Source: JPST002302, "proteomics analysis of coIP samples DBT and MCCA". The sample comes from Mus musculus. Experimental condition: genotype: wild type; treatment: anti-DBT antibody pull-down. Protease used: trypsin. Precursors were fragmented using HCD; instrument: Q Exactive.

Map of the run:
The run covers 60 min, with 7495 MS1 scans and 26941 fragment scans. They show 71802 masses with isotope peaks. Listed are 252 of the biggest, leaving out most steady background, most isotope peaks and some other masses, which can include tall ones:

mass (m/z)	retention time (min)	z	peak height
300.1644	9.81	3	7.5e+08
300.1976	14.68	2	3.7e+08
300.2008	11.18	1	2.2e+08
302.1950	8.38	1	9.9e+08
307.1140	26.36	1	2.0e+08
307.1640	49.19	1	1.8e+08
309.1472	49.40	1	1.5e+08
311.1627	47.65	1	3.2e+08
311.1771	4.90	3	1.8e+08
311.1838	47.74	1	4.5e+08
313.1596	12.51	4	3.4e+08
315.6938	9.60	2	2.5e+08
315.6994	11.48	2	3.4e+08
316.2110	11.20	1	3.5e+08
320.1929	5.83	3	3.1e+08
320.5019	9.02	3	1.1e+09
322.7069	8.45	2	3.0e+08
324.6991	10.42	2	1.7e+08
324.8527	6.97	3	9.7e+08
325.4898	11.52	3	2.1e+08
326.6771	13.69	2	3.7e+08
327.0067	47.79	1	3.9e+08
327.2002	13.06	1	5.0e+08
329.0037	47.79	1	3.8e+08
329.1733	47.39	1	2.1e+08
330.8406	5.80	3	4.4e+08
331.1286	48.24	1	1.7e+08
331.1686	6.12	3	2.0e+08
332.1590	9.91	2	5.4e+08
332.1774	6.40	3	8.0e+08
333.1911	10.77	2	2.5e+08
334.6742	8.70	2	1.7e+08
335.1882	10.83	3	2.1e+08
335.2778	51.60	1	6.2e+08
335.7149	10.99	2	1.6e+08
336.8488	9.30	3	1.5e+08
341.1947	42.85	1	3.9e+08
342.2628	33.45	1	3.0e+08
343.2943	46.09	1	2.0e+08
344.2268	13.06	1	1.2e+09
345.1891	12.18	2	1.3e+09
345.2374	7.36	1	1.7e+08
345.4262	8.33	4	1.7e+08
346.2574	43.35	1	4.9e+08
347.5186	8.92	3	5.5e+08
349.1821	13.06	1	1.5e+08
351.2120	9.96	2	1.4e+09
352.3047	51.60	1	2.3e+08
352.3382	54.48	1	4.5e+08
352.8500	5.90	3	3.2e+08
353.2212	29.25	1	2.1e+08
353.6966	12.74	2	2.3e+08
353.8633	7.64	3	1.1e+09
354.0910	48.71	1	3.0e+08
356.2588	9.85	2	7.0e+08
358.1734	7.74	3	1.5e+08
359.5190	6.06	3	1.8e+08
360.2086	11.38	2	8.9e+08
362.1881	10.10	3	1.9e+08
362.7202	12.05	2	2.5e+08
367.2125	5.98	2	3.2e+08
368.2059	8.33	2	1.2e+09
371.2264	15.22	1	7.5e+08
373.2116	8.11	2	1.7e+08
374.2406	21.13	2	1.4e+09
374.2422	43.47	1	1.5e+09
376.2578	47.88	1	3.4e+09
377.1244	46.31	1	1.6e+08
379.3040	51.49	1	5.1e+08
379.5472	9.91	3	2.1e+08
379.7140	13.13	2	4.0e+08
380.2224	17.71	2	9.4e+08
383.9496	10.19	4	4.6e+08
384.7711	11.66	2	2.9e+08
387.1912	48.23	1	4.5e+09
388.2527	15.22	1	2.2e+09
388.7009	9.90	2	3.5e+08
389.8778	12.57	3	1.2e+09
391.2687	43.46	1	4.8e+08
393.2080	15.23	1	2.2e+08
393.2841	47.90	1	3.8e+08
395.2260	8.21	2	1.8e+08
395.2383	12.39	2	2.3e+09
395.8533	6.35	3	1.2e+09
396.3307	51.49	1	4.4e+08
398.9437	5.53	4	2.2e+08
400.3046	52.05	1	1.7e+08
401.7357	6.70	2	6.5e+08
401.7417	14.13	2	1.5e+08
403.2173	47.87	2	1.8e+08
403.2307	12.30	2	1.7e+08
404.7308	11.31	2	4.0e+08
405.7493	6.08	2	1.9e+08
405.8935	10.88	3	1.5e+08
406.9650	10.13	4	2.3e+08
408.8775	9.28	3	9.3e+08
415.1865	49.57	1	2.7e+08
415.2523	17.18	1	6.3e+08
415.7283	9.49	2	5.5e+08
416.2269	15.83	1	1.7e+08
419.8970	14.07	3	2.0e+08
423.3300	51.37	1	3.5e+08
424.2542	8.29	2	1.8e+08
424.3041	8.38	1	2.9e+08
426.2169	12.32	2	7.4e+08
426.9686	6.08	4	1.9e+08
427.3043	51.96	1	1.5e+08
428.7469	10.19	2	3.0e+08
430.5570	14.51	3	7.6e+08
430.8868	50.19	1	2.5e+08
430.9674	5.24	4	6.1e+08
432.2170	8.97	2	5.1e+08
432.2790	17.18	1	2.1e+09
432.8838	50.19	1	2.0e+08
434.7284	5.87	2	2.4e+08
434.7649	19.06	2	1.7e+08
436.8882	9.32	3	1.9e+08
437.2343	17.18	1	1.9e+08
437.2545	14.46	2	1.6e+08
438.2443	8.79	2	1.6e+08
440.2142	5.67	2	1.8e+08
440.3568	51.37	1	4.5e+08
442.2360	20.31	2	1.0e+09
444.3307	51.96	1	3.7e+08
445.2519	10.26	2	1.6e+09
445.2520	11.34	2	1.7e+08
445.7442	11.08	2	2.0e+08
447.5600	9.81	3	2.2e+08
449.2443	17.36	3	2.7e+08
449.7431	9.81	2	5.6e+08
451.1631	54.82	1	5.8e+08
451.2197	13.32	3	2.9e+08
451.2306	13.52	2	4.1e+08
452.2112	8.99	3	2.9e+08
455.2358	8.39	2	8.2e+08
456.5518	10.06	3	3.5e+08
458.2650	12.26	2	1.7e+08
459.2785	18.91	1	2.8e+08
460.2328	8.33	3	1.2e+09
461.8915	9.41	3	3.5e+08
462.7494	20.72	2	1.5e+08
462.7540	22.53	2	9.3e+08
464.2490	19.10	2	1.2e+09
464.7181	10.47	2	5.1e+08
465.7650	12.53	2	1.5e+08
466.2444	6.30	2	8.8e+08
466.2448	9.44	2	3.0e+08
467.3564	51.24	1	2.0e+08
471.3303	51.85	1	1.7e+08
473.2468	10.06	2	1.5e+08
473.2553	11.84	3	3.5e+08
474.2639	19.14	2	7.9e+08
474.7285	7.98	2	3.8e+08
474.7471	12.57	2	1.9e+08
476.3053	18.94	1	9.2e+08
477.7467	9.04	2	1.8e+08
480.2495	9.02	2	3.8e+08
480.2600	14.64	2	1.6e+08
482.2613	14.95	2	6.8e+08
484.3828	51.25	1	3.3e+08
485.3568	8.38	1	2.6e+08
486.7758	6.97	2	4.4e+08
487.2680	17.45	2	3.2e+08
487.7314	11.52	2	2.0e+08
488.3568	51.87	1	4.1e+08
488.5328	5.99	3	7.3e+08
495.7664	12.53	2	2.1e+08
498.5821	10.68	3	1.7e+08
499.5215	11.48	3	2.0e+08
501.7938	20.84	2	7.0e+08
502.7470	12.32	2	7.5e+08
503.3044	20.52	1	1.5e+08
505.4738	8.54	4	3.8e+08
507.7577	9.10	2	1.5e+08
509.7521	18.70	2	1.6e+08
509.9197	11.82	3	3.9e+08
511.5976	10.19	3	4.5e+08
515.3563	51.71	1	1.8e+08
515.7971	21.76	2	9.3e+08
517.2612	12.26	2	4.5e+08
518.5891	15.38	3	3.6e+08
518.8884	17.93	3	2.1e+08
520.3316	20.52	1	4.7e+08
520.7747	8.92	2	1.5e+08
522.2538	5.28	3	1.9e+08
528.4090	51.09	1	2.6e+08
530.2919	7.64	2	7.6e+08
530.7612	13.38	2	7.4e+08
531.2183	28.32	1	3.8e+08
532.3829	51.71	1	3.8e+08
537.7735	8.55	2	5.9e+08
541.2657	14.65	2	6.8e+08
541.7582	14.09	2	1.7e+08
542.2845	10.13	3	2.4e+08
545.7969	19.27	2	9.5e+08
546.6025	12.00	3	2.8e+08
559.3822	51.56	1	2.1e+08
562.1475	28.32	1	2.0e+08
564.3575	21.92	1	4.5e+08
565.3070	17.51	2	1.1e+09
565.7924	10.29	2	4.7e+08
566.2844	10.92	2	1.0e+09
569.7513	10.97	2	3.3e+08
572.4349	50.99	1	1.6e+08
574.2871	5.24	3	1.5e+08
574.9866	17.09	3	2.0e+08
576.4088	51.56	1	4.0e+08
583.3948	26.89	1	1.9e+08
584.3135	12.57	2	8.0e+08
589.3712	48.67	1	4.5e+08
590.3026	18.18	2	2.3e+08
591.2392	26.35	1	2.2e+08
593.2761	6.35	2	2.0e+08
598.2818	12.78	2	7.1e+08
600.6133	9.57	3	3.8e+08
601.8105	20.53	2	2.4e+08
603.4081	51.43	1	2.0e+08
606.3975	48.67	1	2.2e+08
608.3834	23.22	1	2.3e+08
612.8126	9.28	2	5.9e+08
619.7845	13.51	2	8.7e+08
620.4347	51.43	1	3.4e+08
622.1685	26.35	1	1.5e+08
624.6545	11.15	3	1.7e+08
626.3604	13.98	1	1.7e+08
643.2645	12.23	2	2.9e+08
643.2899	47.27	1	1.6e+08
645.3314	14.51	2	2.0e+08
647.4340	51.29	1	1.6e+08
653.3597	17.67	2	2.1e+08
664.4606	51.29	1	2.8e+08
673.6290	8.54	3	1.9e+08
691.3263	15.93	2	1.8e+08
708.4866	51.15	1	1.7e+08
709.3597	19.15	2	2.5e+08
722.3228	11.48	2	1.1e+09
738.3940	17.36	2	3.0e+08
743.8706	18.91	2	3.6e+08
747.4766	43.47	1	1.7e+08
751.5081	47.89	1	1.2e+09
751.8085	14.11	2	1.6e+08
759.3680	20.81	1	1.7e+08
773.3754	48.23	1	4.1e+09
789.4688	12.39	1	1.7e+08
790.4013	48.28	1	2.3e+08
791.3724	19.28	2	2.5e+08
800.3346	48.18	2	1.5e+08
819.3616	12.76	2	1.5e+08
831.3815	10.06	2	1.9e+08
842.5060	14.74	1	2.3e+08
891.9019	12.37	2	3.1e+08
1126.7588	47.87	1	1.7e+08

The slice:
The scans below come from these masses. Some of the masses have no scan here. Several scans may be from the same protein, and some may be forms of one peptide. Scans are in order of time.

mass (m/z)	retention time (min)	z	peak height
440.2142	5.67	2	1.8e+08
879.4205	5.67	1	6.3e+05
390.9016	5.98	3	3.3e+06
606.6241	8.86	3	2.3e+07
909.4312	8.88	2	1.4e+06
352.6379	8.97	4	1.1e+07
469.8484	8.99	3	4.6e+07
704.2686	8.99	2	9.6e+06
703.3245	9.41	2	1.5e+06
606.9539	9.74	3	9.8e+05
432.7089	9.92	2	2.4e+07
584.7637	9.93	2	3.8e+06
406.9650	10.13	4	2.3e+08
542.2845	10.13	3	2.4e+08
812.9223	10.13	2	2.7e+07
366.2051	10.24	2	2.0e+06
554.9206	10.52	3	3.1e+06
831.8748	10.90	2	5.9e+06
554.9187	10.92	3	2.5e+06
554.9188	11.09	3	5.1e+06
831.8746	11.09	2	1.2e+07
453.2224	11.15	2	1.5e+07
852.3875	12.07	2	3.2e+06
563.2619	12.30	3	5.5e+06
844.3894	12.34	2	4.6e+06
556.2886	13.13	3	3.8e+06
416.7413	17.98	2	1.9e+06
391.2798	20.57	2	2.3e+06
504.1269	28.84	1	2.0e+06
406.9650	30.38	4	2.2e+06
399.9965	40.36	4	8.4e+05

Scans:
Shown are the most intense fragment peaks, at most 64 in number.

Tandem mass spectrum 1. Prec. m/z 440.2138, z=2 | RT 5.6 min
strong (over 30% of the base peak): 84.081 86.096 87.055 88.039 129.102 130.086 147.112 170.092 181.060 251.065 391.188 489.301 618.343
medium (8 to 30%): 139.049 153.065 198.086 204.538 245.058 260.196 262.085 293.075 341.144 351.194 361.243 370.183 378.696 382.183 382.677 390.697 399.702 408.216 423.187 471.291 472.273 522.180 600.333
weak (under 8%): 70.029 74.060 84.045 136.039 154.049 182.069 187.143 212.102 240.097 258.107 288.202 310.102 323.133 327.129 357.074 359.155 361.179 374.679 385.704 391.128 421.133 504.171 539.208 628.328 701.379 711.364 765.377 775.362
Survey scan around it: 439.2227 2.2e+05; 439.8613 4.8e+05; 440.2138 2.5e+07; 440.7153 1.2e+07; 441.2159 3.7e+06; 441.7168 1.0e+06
Candidate: NM[+15.9949]EQTIK [99%]
Protein: Myosin-6 (Myh6, Q02566) (or a close relative)
What each peak is: {"imm(T)": 74.06, "imm(E-H2O)": 84.05, "imm(K-NH3)": 84.08, "imm(L/I)": 86.10, "a1": 87.06, "y1-H2O": 129.10, "y1-NH3": 130.09, "y1": 147.11, "b2-CH4SO": 198.09, "b2-NH3": 245.06, "y2": 260.20, "b2": 262.09, "b3-CH4SO": 327.13, "internal-EQT-H2O": 341.14, "internal-EQT": 359.16, "y3": 361.24, "y6-NH3^2": 374.68, "b3": 391.13, "precursor-CH4SO^2": 408.22, "y4-H2O": 471.29, "y4-NH3": 472.27, "y4": 489.30, "y5-H2O": 600.33, "y5": 618.34, "y6-CH4SO": 701.38, "y6": 765.38}

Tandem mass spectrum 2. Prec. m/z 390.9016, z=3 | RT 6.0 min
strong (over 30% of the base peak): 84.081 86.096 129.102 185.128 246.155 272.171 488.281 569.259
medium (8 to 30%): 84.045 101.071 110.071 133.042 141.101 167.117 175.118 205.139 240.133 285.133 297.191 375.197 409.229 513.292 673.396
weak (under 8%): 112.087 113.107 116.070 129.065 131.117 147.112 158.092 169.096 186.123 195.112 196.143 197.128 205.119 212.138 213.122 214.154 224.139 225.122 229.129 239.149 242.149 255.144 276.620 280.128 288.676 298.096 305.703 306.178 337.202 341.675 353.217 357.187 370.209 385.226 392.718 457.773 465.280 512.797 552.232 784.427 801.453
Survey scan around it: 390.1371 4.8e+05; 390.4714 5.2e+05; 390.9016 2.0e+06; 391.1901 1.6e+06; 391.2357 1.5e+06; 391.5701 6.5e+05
Candidate: KQIQK[+57.0215]LEAR [45%]; else KQLQK[+57.0215]LEAR [45%]
Leucine and isoleucine cannot be told apart here.
Protein: Myosin-6 (Myh6, Q02566) (or a close relative)
What each peak is (best match): {"imm(E-H2O)": 84.05, "imm(K-NH3)": 84.08, "imm(L/I)": 86.10, "imm(Q)": 101.07, "imm(R-NH3)": 112.09, "y1-NH3": 158.09, "y1": 175.12, "y2-NH3": 229.13, "b2-H2O": 239.15, "b2-NH3": 240.13, "y2": 246.16, "y5^2": 337.20, "b3-NH3": 353.22, "y3-H2O": 357.19, "internal-QIQ": 370.21, "y3": 375.20, "precursor-NH3^3": 385.23, "y6-NH3^2": 392.72, "y7^2": 457.77, "y4": 488.28, "y8-H2O^2": 512.80, "y8-NH3^2": 513.29, "y5": 673.40, "y6-NH3": 784.43, "y6": 801.45}

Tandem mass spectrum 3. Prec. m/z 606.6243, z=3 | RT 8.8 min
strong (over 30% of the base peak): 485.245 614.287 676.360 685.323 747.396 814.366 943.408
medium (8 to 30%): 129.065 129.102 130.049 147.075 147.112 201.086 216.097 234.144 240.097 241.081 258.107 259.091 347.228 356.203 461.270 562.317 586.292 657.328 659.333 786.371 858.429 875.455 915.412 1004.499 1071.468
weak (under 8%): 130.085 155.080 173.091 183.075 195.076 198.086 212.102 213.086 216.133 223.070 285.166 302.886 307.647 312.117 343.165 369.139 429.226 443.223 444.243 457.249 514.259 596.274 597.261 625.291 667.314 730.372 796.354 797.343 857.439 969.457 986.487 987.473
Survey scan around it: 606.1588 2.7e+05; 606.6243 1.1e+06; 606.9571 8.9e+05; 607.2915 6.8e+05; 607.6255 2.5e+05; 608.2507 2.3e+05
Candidate: RQAEEAEEQANTNLSK [99%]
Protein: Myosin-6 (Myh6, Q02566) (or a close relative)
What each peak is: {"y1-H2O": 129.10, "y1-NH3": 130.09, "y1": 147.11, "internal-AE-CO": 173.09, "internal-AE-H2O": 183.08, "internal-NT-H2O": 198.09, "internal-AE": 201.09, "internal-NT": 216.10, "y2-H2O": 216.13, "y2": 234.14, "internal-EQ-H2O": 240.10, "internal-EE-H2O": 241.08, "internal-EQ": 258.11, "internal-EE": 259.09, "b2": 285.17, "b5^2": 307.65, "b6^2": 343.17, "y3": 347.23, "b3": 356.20, "y8-H2O^2": 429.23, "internal-NTNL": 443.22, "y4-NH3": 444.24, "a4": 457.25, "y4": 461.27, "b4": 485.25, "y5": 562.32, "a5": 586.29, "b5-H2O": 596.27, "b5-NH3": 597.26, "b5": 614.29, "a6": 657.33, "y6-NH3": 659.33, "y12^2": 667.31, "y6": 676.36, "b6": 685.32, "y7-NH3": 730.37, "y7": 747.40, "a7": 786.37, "b7-H2O": 796.35, "b7-NH3": 797.34, "b7": 814.37, "y8-H2O": 857.44, "y8-NH3": 858.43, "y8": 875.46, "a8": 915.41, "b8": 943.41, "y9-H2O": 986.49, "y9-NH3": 987.47, "y9": 1004.50, "b9": 1071.47}

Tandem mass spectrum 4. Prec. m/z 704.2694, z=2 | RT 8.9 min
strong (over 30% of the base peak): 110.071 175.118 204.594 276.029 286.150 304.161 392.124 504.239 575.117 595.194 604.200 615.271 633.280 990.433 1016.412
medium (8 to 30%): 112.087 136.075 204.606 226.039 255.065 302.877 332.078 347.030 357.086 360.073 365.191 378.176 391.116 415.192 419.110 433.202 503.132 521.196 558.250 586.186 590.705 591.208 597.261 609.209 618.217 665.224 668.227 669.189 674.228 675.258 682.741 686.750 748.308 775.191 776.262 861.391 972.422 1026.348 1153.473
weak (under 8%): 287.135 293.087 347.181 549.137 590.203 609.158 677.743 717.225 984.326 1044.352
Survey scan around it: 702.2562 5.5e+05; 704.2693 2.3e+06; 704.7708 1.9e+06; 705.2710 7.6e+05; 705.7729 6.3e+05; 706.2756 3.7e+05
Candidate: VQHELDEAEER with an iron(III) ion in place of three protons (+52.911 Da) (unlocalised) [90%]
Protein: Myosin-6 (Myh6, Q02566) (or a close relative)
What each peak is: {"imm(H)": 110.07, "imm(R-NH3)": 112.09, "y1": 175.12, "y2-H2O": 286.15, "y2-NH3": 287.14, "y2": 304.16, "b3-H2O": 347.18, "b3": 365.19, "y3-H2O": 415.19, "y3": 433.20, "y4": 504.24, "y9^2": 590.71, "y9^2 M+1": 591.21, "y5-H2O": 615.27, "y5": 633.28, "y6": 748.31, "y7": 861.39}

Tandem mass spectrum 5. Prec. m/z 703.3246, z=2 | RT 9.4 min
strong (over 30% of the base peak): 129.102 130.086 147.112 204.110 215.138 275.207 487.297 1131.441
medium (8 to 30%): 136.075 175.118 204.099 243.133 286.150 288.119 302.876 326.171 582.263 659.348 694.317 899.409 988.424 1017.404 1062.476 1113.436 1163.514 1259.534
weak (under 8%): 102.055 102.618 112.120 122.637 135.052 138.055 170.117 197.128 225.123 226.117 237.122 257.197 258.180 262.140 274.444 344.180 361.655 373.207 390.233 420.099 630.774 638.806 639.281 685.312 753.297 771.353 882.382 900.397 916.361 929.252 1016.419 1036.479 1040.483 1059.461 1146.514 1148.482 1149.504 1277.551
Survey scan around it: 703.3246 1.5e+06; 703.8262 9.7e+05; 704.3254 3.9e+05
Candidate: ELTYQTEEDKK, carrying a sodium ion in place of a proton (+21.982 Da) at an undetermined site [90%]
Protein: Myosin-6 (Myh6, Q02566)
What each peak is: {"a1": 102.06, "y1-H2O": 129.10, "y1-NH3": 130.09, "imm(Y)": 136.08, "y1": 147.11, "a2": 215.14, "b2-H2O": 225.12, "b2": 243.13, "y2-H2O": 257.20, "y2-NH3": 258.18, "y2": 275.21, "b3-H2O": 326.17, "b3": 344.18, "y3-NH3": 373.21, "y3": 390.23, "y9^2": 582.26, "y10^2": 638.81, "precursor-H2O^2": 694.32, "y6": 771.35, "y7-NH3": 882.38, "y7": 899.41, "a8": 988.42, "b8": 1016.42, "y8": 1062.48, "b9-H2O": 1113.44, "b9": 1131.44, "y9": 1163.51, "b10": 1259.53}

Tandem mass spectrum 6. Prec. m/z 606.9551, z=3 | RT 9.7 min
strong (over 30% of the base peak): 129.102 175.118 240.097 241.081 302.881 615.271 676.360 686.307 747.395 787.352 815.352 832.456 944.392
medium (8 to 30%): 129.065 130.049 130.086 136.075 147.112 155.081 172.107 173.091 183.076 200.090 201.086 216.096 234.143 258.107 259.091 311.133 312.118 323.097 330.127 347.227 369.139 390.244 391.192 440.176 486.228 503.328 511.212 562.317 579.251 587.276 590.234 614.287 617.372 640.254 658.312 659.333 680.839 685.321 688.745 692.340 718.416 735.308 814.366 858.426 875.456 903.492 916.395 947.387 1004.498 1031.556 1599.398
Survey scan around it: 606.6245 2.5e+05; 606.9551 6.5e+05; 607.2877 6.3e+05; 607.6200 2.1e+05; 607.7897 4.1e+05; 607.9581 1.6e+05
Compared with scan 3, this peptide measures about 0.99 Da heavier. Recurring here: scan 3's y1, y2, y3, y5, y6, y7, y8 and y9. Moved by the same mass: that scan's b4 to 486.23, b5 to 615.27, b6 to 686.31, b7 to 815.35, b8 to 944.39.
Candidate: RQ[+0.9840]AEEAEEQANTNLSK [90%]
Protein: Myosin-6 (Myh6, Q02566) (or a close relative)
What each peak is: {"y1-H2O": 129.10, "y1-NH3": 130.09, "y1": 147.11, "internal-Q[+0.9840]A-CO": 173.09, "internal-Q[+0.9840]A": 201.09, "internal-NT": 216.10, "y2": 234.14, "internal-EQ-H2O": 240.10, "internal-EE-H2O": 241.08, "internal-EQ": 258.11, "internal-EE": 259.09, "internal-Q[+0.9840]AE-H2O": 312.12, "internal-Q[+0.9840]AE": 330.13, "y3": 347.23, "b4": 486.23, "y5": 562.32, "a5": 587.28, "b5": 615.27, "y12-H2O^2": 658.31, "y6-NH3": 659.33, "y6": 676.36, "b6": 686.31, "y7": 747.40, "a7": 787.35, "b7": 815.35, "y8-NH3": 858.43, "y8": 875.46, "a8": 916.40, "b8": 944.39, "y9": 1004.50}

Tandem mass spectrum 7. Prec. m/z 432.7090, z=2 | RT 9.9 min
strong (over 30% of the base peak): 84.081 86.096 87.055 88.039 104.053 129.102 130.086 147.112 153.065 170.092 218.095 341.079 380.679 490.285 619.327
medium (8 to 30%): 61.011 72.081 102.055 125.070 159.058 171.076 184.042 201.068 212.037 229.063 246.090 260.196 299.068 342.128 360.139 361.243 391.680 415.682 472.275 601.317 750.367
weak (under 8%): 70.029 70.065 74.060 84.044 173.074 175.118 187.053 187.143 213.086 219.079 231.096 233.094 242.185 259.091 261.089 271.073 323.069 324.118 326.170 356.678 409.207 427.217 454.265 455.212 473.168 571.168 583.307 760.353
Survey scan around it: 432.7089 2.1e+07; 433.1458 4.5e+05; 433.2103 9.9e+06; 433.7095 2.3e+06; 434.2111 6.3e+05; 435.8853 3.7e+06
Against scan 1, the neutral mass is about 15.01 Da lighter. The peaks in common include scan 1's y1, y2 and y3. Shifted by that mass: scan 1's y6 to 750.37.
Candidate: NMEQ[+0.9840]TIK [99%]
Protein: Myosin-6 (Myh6, Q02566) (or a close relative)
What each peak is: {"imm(T)": 74.06, "imm(E-H2O)": 84.04, "imm(K-NH3)": 84.08, "imm(L/I)": 86.10, "a1": 87.06, "imm(E)": 102.06, "imm(M)": 104.05, "y1-H2O": 129.10, "y1-NH3": 130.09, "y1": 147.11, "internal-Q[+0.9840]T-H2O": 213.09, "a2": 218.10, "b2-NH3": 229.06, "internal-Q[+0.9840]T": 231.10, "internal-ME-CO": 233.09, "y2-H2O": 242.19, "b2": 246.09, "internal-EQ[+0.9840]": 259.09, "y2": 260.20, "internal-ME": 261.09, "internal-EQ[+0.9840]T-H2O": 342.13, "internal-EQ[+0.9840]T": 360.14, "y3": 361.24, "y4-H2O": 472.28, "y4": 490.29, "y5-H2O": 601.32, "y5": 619.33, "y6": 750.37}

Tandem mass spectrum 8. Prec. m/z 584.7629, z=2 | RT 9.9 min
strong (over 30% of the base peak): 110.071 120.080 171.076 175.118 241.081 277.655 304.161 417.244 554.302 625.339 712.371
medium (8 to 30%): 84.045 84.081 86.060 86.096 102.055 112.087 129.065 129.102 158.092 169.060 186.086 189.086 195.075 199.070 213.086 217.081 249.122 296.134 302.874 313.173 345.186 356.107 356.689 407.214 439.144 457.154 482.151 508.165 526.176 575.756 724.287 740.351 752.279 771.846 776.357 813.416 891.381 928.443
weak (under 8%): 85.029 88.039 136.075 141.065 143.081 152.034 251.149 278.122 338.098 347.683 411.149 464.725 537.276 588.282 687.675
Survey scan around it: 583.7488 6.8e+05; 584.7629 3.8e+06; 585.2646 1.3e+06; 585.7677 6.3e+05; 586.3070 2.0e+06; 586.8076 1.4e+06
Candidate: EQ[-17.0265]DTSAHLER [75%]; else something else [25%]
Protein: Myosin-6 (Myh6, Q02566) (or a close relative), if the peptide is right
What each peak is: {"imm(E-H2O)": 84.05, "imm(L/I)": 86.10, "imm(D)": 88.04, "a1": 102.06, "imm(H)": 110.07, "imm(R-NH3)": 112.09, "y1-NH3": 158.09, "internal-TS-H2O": 171.08, "y1": 175.12, "internal-TS": 189.09, "internal-DT-H2O": 199.07, "a2": 213.09, "internal-DT": 217.08, "b2": 241.08, "internal-HL": 251.15, "internal-SAH-H2O": 278.12, "internal-SAH": 296.13, "y2": 304.16, "y5^2": 313.17, "b3-H2O": 338.10, "y6-H2O^2": 347.68, "b3": 356.11, "y6^2": 356.69, "y7^2": 407.21, "y3": 417.24, "b4-H2O": 439.14, "b4": 457.15, "y8^2": 464.73, "b5-H2O": 526.18, "y4-NH3": 537.28, "y4": 554.30, "precursor-H2O^2": 575.76, "y5": 625.34, "y6": 712.37, "a7": 724.29, "b7": 752.28, "y7": 813.42, "y8": 928.44}

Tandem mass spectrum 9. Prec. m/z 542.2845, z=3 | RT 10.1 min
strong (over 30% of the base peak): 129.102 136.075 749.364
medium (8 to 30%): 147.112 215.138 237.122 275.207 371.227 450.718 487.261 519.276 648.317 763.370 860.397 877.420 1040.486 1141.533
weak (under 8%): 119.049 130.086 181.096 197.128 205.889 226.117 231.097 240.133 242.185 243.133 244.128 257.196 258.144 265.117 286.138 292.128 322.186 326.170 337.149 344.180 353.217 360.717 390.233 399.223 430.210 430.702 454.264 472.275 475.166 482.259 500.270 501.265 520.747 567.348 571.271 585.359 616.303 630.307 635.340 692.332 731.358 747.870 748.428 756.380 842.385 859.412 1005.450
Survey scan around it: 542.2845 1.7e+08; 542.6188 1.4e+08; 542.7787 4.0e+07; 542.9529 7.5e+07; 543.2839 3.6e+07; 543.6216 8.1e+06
Relative to scan 5, the neutral mass is about 219.20 Da heavier. Recurring here: scan 5's y1, y2 and y3.
Candidate: IKELTYQTEEDKK [99%]
Protein: Myosin-6 (Myh6, Q02566)
What each peak is: {"y1-H2O": 129.10, "y1-NH3": 130.09, "imm(Y)": 136.08, "y1": 147.11, "internal-LT-H2O": 197.13, "internal-LT": 215.14, "internal-TE": 231.10, "internal-TY-CO": 237.12, "internal-KE-H2O": 240.13, "b2": 242.19, "internal-EL": 243.13, "internal-DK": 244.13, "y2-H2O": 257.20, "internal-KE": 258.14, "internal-TY": 265.12, "y2": 275.21, "internal-YQ": 292.13, "internal-ELT-H2O": 326.17, "internal-ELT": 344.18, "b3-H2O": 353.22, "b3": 371.23, "y3": 390.23, "y7-H2O^2": 430.21, "y7-NH3^2": 430.70, "internal-KELT": 472.28, "internal-TEED": 475.17, "y4-H2O": 501.27, "y4": 519.28, "y8^2": 520.75, "b5-H2O": 567.35, "y9^2": 571.27, "b5": 585.36, "y5-H2O": 630.31, "y5": 648.32, "y11^2": 692.33, "y6-H2O": 731.36, "y12-NH3^2": 747.87, "b6": 748.43, "y6": 749.36, "y12^2": 756.38, "y7-H2O": 859.41, "y7-NH3": 860.40, "y7": 877.42, "y8": 1040.49, "y9": 1141.53}
Apparently also in the isolation window: LAHFEPSQR [z=2] - b3 322.19, y4 487.26, y5 616.30, y6 763.37

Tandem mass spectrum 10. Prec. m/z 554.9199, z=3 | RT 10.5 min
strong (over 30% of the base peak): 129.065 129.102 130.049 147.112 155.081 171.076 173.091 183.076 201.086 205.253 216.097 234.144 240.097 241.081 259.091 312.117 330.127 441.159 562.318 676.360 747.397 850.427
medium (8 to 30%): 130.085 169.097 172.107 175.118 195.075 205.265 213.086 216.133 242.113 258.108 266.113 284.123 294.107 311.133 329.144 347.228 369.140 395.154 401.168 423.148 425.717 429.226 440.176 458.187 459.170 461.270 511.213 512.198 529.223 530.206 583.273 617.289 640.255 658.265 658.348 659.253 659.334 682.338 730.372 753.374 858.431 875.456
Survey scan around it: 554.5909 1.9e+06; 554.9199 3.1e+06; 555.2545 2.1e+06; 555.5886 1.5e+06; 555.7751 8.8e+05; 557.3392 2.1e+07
Candidate: QAEEAEEQANTNLSK with an M+1 precursor [80%]; else QAEEAEEQ[+0.9840]ANTNLSK [5%]; else something else [15%]
Protein: Myosin-6 (Myh6, Q02566) (or a close relative)
What each peak is (best match): {"y1-H2O": 129.10, "y1-NH3": 130.09, "y1": 147.11, "a2": 172.11, "internal-AE-CO": 173.09, "b2-NH3": 183.08, "internal-AE": 201.09, "internal-NT": 216.10, "y2-H2O": 216.13, "y2": 234.14, "internal-EQ-H2O": 240.10, "internal-EE-H2O": 241.08, "internal-EQ": 258.11, "internal-EE": 259.09, "b3-H2O": 311.13, "b3-NH3": 312.12, "b3": 329.14, "internal-AEE": 330.13, "y3": 347.23, "internal-AEEA": 401.17, "y8-H2O^2": 429.23, "b4-H2O": 440.18, "b4-NH3": 441.16, "b4": 458.19, "internal-EEAE": 459.17, "y4": 461.27, "b5-H2O": 511.21, "b5-NH3": 512.20, "b5": 529.22, "y5": 562.32, "b6-H2O": 640.26, "b6": 658.27, "y6-H2O": 658.35, "y6-NH3": 659.33, "y6": 676.36, "y7-NH3": 730.37, "y7": 747.40, "y8-NH3": 858.43, "y8": 875.46}

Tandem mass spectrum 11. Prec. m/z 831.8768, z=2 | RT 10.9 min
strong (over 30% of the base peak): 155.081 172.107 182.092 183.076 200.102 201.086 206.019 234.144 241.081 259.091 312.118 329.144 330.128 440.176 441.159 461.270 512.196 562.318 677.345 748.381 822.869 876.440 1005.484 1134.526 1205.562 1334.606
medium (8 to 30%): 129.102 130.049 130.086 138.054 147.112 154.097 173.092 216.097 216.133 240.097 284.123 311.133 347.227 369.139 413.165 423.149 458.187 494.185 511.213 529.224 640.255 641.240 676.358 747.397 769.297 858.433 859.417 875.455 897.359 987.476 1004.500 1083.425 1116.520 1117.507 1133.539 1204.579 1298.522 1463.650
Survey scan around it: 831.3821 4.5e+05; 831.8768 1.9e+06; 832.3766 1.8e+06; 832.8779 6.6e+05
Against scan 6, the neutral mass is about 156.10 Da lighter. Shared peaks include scan 6's y1, y2, y3 and y5.
Candidate: QAEEAEEQAN[+0.9840]TNLSK [95%]
Protein: Myosin-6 (Myh6, Q02566) (or a close relative)
What each peak is: {"y1-H2O": 129.10, "y1-NH3": 130.09, "y1": 147.11, "a2": 172.11, "internal-AE-CO": 173.09, "b2-H2O": 182.09, "b2-NH3": 183.08, "b2": 200.10, "internal-AE": 201.09, "internal-TN": 216.10, "y2-H2O": 216.13, "y2": 234.14, "internal-EE-H2O": 241.08, "internal-EE": 259.09, "b3-H2O": 311.13, "b3-NH3": 312.12, "b3": 329.14, "internal-AEE": 330.13, "y3": 347.23, "b4-H2O": 440.18, "b4-NH3": 441.16, "b4": 458.19, "y4": 461.27, "b5-H2O": 511.21, "b5-NH3": 512.20, "b5": 529.22, "y5": 562.32, "b6-H2O": 640.26, "b6-NH3": 641.24, "y6": 677.35, "y7": 748.38, "b7-H2O": 769.30, "precursor-H2O^2": 822.87, "y8-H2O": 858.43, "y8-NH3": 859.42, "y8": 876.44, "b8-H2O": 897.36, "y9-H2O": 987.48, "y9": 1005.48, "b10-H2O": 1083.43, "y10-H2O": 1116.52, "y10-NH3": 1117.51, "y10": 1134.53, "y11": 1205.56, "y12": 1334.61, "y13": 1463.65}

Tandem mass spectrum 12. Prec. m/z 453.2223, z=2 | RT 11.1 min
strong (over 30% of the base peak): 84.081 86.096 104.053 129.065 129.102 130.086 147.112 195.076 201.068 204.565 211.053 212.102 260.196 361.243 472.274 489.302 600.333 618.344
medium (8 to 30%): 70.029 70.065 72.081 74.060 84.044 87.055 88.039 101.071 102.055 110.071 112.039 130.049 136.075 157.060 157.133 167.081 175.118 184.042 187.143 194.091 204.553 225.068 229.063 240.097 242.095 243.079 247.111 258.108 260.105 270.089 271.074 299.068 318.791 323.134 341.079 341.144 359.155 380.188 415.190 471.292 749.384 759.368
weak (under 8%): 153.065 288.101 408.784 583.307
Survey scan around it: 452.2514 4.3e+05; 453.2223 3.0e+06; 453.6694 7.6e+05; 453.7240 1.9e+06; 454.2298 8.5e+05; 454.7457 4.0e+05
Compared with scan 1, this peptide measures about 26.02 Da heavier. Shared peaks include that scan's y1, y2, y3, y4 and y5. Shifted by that mass: scan 1's b2 to 288.10.
Candidate: [+42.0106]-NMEQTIK [85%]; else something else [15%]
Protein: Myosin-6 (Myh6, Q02566) (or a close relative)
What each peak is: {"imm(T)": 74.06, "imm(E-H2O)": 84.04, "imm(K-NH3)": 84.08, "imm(L/I)": 86.10, "imm(N)": 87.06, "imm(Q)": 101.07, "imm(E)": 102.06, "imm(M)": 104.05, "a1": 129.07, "y1-H2O": 129.10, "y1-NH3": 130.09, "y1": 147.11, "b1": 157.06, "internal-EQ-H2O": 240.10, "internal-EQ": 258.11, "a2": 260.11, "y2": 260.20, "b2-H2O": 270.09, "b2-NH3": 271.07, "b2": 288.10, "internal-EQT-H2O": 341.14, "internal-EQT": 359.16, "y3": 361.24, "y4-H2O": 471.29, "y4-NH3": 472.27, "y4": 489.30, "y5-H2O": 600.33, "y5": 618.34, "y6": 749.38}

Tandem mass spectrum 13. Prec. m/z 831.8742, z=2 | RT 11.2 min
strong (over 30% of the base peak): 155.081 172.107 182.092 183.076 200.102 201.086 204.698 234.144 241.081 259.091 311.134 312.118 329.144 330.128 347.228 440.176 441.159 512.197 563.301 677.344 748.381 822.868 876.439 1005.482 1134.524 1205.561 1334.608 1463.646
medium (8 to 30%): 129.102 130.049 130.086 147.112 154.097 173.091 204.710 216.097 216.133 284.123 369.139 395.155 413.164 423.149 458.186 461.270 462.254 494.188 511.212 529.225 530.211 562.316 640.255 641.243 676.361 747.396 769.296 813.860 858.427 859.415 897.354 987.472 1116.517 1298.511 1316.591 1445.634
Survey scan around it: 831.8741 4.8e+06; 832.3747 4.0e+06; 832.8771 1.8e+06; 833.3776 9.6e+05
The same precursor as scan 11 and at about the same time. A modification may sit on another residue here, which would move the fragments between the two sites. Shared peaks include scan 11's y6, y7, y8, y9, y10, y11, y12 and y13.
Candidate: QAEEAEEQANTN[+0.9840]LSK [90%]; else QAEEAEEQAN[+0.9840]TNLSK [5%]
The site of the modification is ambiguous.
Protein: Myosin-6 (Myh6, Q02566) (or a close relative)
What each peak is (best match): {"y1-H2O": 129.10, "y1-NH3": 130.09, "y1": 147.11, "a2": 172.11, "internal-AE-CO": 173.09, "b2-H2O": 182.09, "b2-NH3": 183.08, "b2": 200.10, "internal-AE": 201.09, "internal-NT": 216.10, "y2-H2O": 216.13, "y2": 234.14, "internal-EE-H2O": 241.08, "internal-EE": 259.09, "b3-H2O": 311.13, "b3-NH3": 312.12, "b3": 329.14, "internal-AEE": 330.13, "y3": 347.23, "b4-H2O": 440.18, "b4-NH3": 441.16, "b4": 458.19, "y4": 462.25, "b5-H2O": 511.21, "b5-NH3": 512.20, "b5": 529.23, "y5": 563.30, "b6-H2O": 640.26, "b6-NH3": 641.24, "y6": 677.34, "y7": 748.38, "b7-H2O": 769.30, "precursor-H2O^2": 822.87, "y8-H2O": 858.43, "y8-NH3": 859.42, "y8": 876.44, "b8-H2O": 897.35, "y9-H2O": 987.47, "y9": 1005.48, "y10-H2O": 1116.52, "y10": 1134.52, "y11": 1205.56, "b12-H2O": 1298.51, "y12-H2O": 1316.59, "y12": 1334.61, "y13-H2O": 1445.63, "y13": 1463.65}

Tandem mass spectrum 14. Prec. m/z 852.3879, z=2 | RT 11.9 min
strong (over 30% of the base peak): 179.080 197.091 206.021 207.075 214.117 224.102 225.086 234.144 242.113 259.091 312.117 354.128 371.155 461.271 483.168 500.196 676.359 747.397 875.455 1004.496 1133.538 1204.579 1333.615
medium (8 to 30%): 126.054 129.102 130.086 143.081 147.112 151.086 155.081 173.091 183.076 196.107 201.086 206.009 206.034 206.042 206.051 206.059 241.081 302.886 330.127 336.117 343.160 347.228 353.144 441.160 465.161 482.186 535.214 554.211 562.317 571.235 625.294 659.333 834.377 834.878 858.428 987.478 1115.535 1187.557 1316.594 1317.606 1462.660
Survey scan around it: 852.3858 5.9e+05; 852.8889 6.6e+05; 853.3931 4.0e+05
Candidate: unidentified

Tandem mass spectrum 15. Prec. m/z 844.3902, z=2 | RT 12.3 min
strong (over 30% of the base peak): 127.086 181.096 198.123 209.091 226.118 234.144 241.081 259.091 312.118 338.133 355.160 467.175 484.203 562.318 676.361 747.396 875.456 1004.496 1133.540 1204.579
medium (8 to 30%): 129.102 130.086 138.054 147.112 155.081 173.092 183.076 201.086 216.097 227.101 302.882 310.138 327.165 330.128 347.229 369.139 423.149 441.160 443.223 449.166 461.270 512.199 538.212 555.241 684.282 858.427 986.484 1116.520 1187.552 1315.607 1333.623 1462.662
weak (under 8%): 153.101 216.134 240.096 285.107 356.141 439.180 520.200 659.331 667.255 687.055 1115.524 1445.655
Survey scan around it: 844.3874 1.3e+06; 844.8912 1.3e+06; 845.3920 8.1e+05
Against scan 11, this peptide measures about 25.03 Da heavier. The peaks in common include that scan's y1, y2, y3, y4 and y5.
Candidate: [+26.0157]-QAEEAEEQANTNLSK [65%]; else something else [35%]
Protein: Myosin-6 (Myh6, Q02566) (or a close relative), if the peptide is right
What each peak is: {"a1": 127.09, "y1-H2O": 129.10, "y1-NH3": 130.09, "y1": 147.11, "b1": 155.08, "internal-AE-CO": 173.09, "internal-AE-H2O": 183.08, "a2": 198.12, "internal-AE": 201.09, "b2-NH3": 209.09, "internal-NT": 216.10, "y2-H2O": 216.13, "b2": 226.12, "y2": 234.14, "internal-EE-H2O": 241.08, "internal-EE": 259.09, "internal-AEE-H2O": 312.12, "a3": 327.17, "internal-AEE": 330.13, "b3-NH3": 338.13, "y3": 347.23, "b3": 355.16, "internal-NTNL": 443.22, "y4": 461.27, "b4-NH3": 467.18, "b4": 484.20, "b5-NH3": 538.21, "b5": 555.24, "y5": 562.32, "y6-NH3": 659.33, "b6-NH3": 667.26, "y6": 676.36, "b6": 684.28, "y7": 747.40, "y8-NH3": 858.43, "y8": 875.46, "y9-H2O": 986.48, "y9": 1004.50, "y10-H2O": 1115.52, "y10-NH3": 1116.52, "y10": 1133.54, "y11-NH3": 1187.55, "y11": 1204.58, "y12-H2O": 1315.61, "y12": 1333.62, "y13": 1462.66}

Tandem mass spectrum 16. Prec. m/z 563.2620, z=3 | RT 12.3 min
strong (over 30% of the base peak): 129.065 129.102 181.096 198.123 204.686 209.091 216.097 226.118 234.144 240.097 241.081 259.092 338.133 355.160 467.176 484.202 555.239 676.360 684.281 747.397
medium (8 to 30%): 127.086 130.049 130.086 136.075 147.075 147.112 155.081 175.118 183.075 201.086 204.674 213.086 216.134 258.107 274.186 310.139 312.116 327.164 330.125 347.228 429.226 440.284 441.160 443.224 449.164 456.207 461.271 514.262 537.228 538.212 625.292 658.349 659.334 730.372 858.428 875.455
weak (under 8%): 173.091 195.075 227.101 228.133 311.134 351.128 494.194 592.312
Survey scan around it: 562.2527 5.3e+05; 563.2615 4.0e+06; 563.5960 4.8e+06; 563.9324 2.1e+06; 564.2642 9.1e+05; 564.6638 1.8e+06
Relative to scan 11, this peptide measures about 25.03 Da heavier. Shared peaks include that scan's y1, y2, y3 and y4.
Candidate: [+26.0157]-QAEEAEEQANTNLSK [90%]
Protein: Myosin-6 (Myh6, Q02566) (or a close relative)
What each peak is: {"a1": 127.09, "y1-H2O": 129.10, "y1-NH3": 130.09, "y1": 147.11, "b1": 155.08, "internal-AE-CO": 173.09, "internal-AE-H2O": 183.08, "a2": 198.12, "internal-AE": 201.09, "b2-NH3": 209.09, "internal-NT": 216.10, "y2-H2O": 216.13, "b2": 226.12, "internal-NL": 228.13, "y2": 234.14, "internal-EQ-H2O": 240.10, "internal-EE-H2O": 241.08, "internal-EQ": 258.11, "internal-EE": 259.09, "a3": 327.16, "b3-NH3": 338.13, "y3": 347.23, "b3": 355.16, "y8-H2O^2": 429.23, "internal-NTNL": 443.22, "a4": 456.21, "y4": 461.27, "b4-NH3": 467.18, "b4": 484.20, "b5-H2O": 537.23, "b5-NH3": 538.21, "b5": 555.24, "y6-H2O": 658.35, "y6-NH3": 659.33, "y6": 676.36, "b6": 684.28, "y7-NH3": 730.37, "y7": 747.40, "y8-NH3": 858.43, "y8": 875.46}

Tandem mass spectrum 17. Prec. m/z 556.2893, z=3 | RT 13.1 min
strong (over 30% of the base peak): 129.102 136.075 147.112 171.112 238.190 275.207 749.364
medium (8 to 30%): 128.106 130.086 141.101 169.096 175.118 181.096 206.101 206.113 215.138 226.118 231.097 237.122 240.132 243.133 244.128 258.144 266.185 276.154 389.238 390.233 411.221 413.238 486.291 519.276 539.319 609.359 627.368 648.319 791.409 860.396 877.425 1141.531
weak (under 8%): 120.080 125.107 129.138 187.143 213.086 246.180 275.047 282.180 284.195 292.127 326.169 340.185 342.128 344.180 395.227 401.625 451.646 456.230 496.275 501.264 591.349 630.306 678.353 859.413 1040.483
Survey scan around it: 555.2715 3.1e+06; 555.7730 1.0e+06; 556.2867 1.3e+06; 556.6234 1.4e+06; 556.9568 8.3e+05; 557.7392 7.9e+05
Against scan 9, the neutral mass is about 42.01 Da heavier. The peaks in common include scan 9's y2, y3, y4, y5, y6, y7, y8 and y9. Shifted by that mass: scan 9's b2 to 284.20, b3 to 413.24, b5 to 627.37.
Candidate: [+42.0106]-IKELTYQTEEDKK [90%]
Protein: Myosin-6 (Myh6, Q02566)
What each peak is: {"a1": 128.11, "y1-H2O": 129.10, "y1-NH3": 130.09, "imm(Y)": 136.08, "y1": 147.11, "internal-LT-CO": 187.14, "internal-TE-H2O": 213.09, "internal-LT": 215.14, "internal-TE": 231.10, "internal-KE-H2O": 240.13, "internal-EL": 243.13, "internal-DK": 244.13, "internal-KE": 258.14, "b2-H2O": 266.19, "y2": 275.21, "b2": 284.20, "internal-YQ": 292.13, "internal-ELT-H2O": 326.17, "internal-ELT": 344.18, "y3": 390.23, "b3-H2O": 395.23, "b3": 413.24, "y4-H2O": 501.26, "y4": 519.28, "b5-H2O": 609.36, "b5": 627.37, "y5-H2O": 630.31, "y5": 648.32, "y6": 749.36, "y7-H2O": 859.41, "y7-NH3": 860.40, "y7": 877.43, "y8": 1040.48, "y9": 1141.53}

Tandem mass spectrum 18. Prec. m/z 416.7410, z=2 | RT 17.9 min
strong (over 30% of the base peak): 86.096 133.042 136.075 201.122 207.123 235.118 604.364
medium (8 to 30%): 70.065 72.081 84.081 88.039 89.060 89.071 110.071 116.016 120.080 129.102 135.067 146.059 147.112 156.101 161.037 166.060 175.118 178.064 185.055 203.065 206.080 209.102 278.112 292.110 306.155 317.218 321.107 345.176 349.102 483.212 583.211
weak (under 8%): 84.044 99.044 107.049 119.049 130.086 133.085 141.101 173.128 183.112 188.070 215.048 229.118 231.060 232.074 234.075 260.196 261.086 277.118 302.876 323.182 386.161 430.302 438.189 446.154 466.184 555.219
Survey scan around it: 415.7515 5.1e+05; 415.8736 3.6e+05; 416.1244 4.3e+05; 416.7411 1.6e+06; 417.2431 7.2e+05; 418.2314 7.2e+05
Candidate: DISSIGLK [80%]; else something else [20%]
Protein: Cullin-associated NEDD8-dissociated protein 1 (Cand1, Q6ZQ38), if the peptide is right
What each peak is: {"imm(K-NH3)": 84.08, "imm(L/I)": 86.10, "a1": 88.04, "y1-H2O": 129.10, "y1-NH3": 130.09, "y1": 147.11, "a2": 201.12, "b2": 229.12, "y2": 260.20, "y3": 317.22, "internal-SSIG": 345.18, "y4": 430.30, "y6": 604.36}

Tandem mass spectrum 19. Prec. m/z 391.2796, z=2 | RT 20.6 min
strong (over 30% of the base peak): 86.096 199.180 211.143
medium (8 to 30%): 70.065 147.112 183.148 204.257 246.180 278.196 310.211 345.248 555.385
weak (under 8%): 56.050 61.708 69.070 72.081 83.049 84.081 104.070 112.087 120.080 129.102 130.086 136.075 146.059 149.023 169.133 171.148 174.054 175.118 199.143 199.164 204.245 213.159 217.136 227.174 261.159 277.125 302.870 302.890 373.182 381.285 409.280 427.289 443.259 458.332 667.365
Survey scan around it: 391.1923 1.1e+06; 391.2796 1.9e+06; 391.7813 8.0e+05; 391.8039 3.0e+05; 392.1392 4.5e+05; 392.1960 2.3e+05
Candidate: IIPLVVK [90%]; else LIPLVVK [5%]
Leucine and isoleucine cannot be told apart here.
Protein: Cullin-associated NEDD8-dissociated protein 1 (Cand1, Q6ZQ38) (or a close relative)
What each peak is (best match): {"imm(P)": 70.07, "imm(V)": 72.08, "imm(K-NH3)": 84.08, "imm(L/I)": 86.10, "y1-H2O": 129.10, "y1-NH3": 130.09, "y1": 147.11, "internal-VV-CO": 171.15, "internal-IP-CO": 183.15, "internal-VV": 199.14, "a2": 199.18, "internal-IP": 211.14, "internal-LV": 213.16, "b2": 227.17, "y2": 246.18, "y5^2": 278.20, "internal-PLV": 310.21, "y3": 345.25, "internal-PLVV": 409.28, "y4": 458.33, "y5": 555.39}

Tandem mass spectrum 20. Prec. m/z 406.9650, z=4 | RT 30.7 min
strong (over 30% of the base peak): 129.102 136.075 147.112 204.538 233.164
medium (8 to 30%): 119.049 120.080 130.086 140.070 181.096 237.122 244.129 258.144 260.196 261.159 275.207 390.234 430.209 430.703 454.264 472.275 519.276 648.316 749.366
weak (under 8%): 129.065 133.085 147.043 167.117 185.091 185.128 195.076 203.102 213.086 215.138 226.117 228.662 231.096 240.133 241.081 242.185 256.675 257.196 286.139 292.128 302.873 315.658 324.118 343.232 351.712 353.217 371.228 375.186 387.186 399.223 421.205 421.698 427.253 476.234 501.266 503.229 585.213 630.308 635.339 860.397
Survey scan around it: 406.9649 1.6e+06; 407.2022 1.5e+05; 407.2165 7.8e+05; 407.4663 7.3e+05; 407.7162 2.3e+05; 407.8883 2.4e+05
The same neutral mass as scan 9, at another charge, but 21 min later. Recurring here: that scan's b2, b3, y1, y2, y3, y4, y5 and y6.
Candidate: IKELTYQTEEDKK [95%]
Protein: Myosin-6 (Myh6, Q02566)
What each peak is: {"y1-H2O": 129.10, "y1-NH3": 130.09, "imm(Y)": 136.08, "y1": 147.11, "internal-TE-CO": 203.10, "internal-TE-H2O": 213.09, "internal-LT": 215.14, "internal-TE": 231.10, "internal-KE-H2O": 240.13, "b2": 242.19, "internal-DK": 244.13, "y2-H2O": 257.20, "internal-KE": 258.14, "y2": 275.21, "internal-YQ": 292.13, "y5-H2O^2": 315.66, "a3": 343.23, "b3-H2O": 353.22, "b3": 371.23, "y6^2": 375.19, "y3": 390.23, "y7-H2O^2": 430.21, "y7-NH3^2": 430.70, "internal-KELT": 472.28, "y4-H2O": 501.27, "y4": 519.28, "y5-H2O": 630.31, "y5": 648.32, "y6": 749.37, "y7-NH3": 860.40}

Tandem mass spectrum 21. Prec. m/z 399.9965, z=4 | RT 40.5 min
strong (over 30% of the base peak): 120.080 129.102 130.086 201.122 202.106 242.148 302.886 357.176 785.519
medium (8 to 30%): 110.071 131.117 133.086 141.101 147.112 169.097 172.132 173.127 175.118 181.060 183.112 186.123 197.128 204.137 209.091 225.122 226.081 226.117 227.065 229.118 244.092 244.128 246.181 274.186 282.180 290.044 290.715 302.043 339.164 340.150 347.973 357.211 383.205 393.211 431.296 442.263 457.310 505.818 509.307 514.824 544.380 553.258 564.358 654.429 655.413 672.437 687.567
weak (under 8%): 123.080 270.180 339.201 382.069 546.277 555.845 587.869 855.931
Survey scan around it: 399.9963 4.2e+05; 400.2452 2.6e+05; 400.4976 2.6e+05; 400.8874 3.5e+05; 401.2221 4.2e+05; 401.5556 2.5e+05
Candidate: LQDLVDKLQLK[+57.0215]VK [90%]
Protein: Myosin-6 (Myh6, Q02566) (or a close relative)
What each peak is: {"y1-H2O": 129.10, "y1-NH3": 130.09, "y1": 147.11, "b2-NH3": 225.12, "b2": 242.15, "y2": 246.18, "b3-H2O": 339.16, "b3-NH3": 340.15, "b3": 357.18, "internal-DKL": 357.21, "y3": 431.30, "y7^2": 457.31, "y8-H2O^2": 505.82, "y8^2": 514.82, "y4": 544.38, "y9-NH3^2": 555.85, "y9^2": 564.36, "y5-NH3": 655.41, "y5": 672.44, "y6": 785.52}

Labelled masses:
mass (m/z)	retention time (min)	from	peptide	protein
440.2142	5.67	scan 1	NM[+15.9949]EQTIK	Myh6 (or a close relative)
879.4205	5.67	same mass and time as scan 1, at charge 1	NM[+15.9949]EQTIK	Myh6 (or a close relative)
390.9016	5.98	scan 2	KQIQK[+57.0215]LEAR (I or L uncertain)	Myh6 (or a close relative)
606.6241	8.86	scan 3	RQAEEAEEQANTNLSK	Myh6 (or a close relative)
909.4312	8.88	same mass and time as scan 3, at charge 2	RQAEEAEEQANTNLSK	Myh6 (or a close relative)
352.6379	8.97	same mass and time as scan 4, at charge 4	VQHELDEAEER + an iron(III) ion in place of three protons (+52.911 Da) (site open)	Myh6 (or a close relative)
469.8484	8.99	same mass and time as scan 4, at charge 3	VQHELDEAEER with an iron(III) ion in place of three protons (+52.911 Da); the site is not settled	Myh6 (or a close relative)
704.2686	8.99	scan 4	VQHELDEAEER and an iron(III) ion in place of three protons (+52.911 Da), position not fixed by the fragments	Myh6 (or a close relative)
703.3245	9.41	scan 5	ELTYQTEEDKK plus a sodium ion in place of a proton (+21.982 Da), site not determined	Myh6
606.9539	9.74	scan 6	RQ[+0.9840]AEEAEEQANTNLSK	Myh6 (or a close relative)
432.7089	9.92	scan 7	NMEQ[+0.9840]TIK	Myh6 (or a close relative)
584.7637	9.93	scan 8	EQ[-17.0265]DTSAHLER (uncertain)	Myh6 (or a close relative), if the peptide is right
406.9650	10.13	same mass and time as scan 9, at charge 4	IKELTYQTEEDKK	Myh6
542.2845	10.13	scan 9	IKELTYQTEEDKK	Myh6
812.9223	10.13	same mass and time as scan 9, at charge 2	IKELTYQTEEDKK	Myh6
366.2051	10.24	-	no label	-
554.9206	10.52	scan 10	QAEEAEEQANTNLSK with an M+1 precursor (modification uncertain)	Myh6 (or a close relative)
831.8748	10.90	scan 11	QAEEAEEQAN[+0.9840]TNLSK	Myh6 (or a close relative)
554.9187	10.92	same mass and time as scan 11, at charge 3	QAEEAEEQAN[+0.9840]TNLSK	Myh6 (or a close relative)
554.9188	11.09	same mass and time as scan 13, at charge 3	QAEEAEEQANTN[+0.9840]LSK (site uncertain)	Myh6 (or a close relative)
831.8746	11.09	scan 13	QAEEAEEQANTN[+0.9840]LSK (site uncertain)	Myh6 (or a close relative)
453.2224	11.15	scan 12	[+42.0106]-NMEQTIK	Myh6 (or a close relative)
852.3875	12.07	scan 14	no label	-
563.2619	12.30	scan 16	[+26.0157]-QAEEAEEQANTNLSK	Myh6 (or a close relative)
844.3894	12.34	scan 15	[+26.0157]-QAEEAEEQANTNLSK (uncertain)	Myh6 (or a close relative), if the peptide is right
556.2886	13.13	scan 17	[+42.0106]-IKELTYQTEEDKK	Myh6
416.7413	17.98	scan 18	DISSIGLK (uncertain)	Cand1, if the peptide is right
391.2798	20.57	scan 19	IIPLVVK	Cand1 (or a close relative)
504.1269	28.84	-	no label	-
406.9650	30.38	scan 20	IKELTYQTEEDKK	Myh6
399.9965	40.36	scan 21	LQDLVDKLQLK[+57.0215]VK	Myh6 (or a close relative)

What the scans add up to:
- Scans 1, 2, 3, 4, 5, 6, 7, 9, 10, 11, 12, 13, 16, 17, 20 and 21: 8 peptides of Myosin-6 (Myh6, Q02566). These scans cover residues 1787-1793, 1812-1820, 1849-1861, 1866-1878, 1882-1897 and 1901-1911 of its 1938 residues. 6 of the peptides could also come from a close relative. Scans 8 and 15 may belong here too.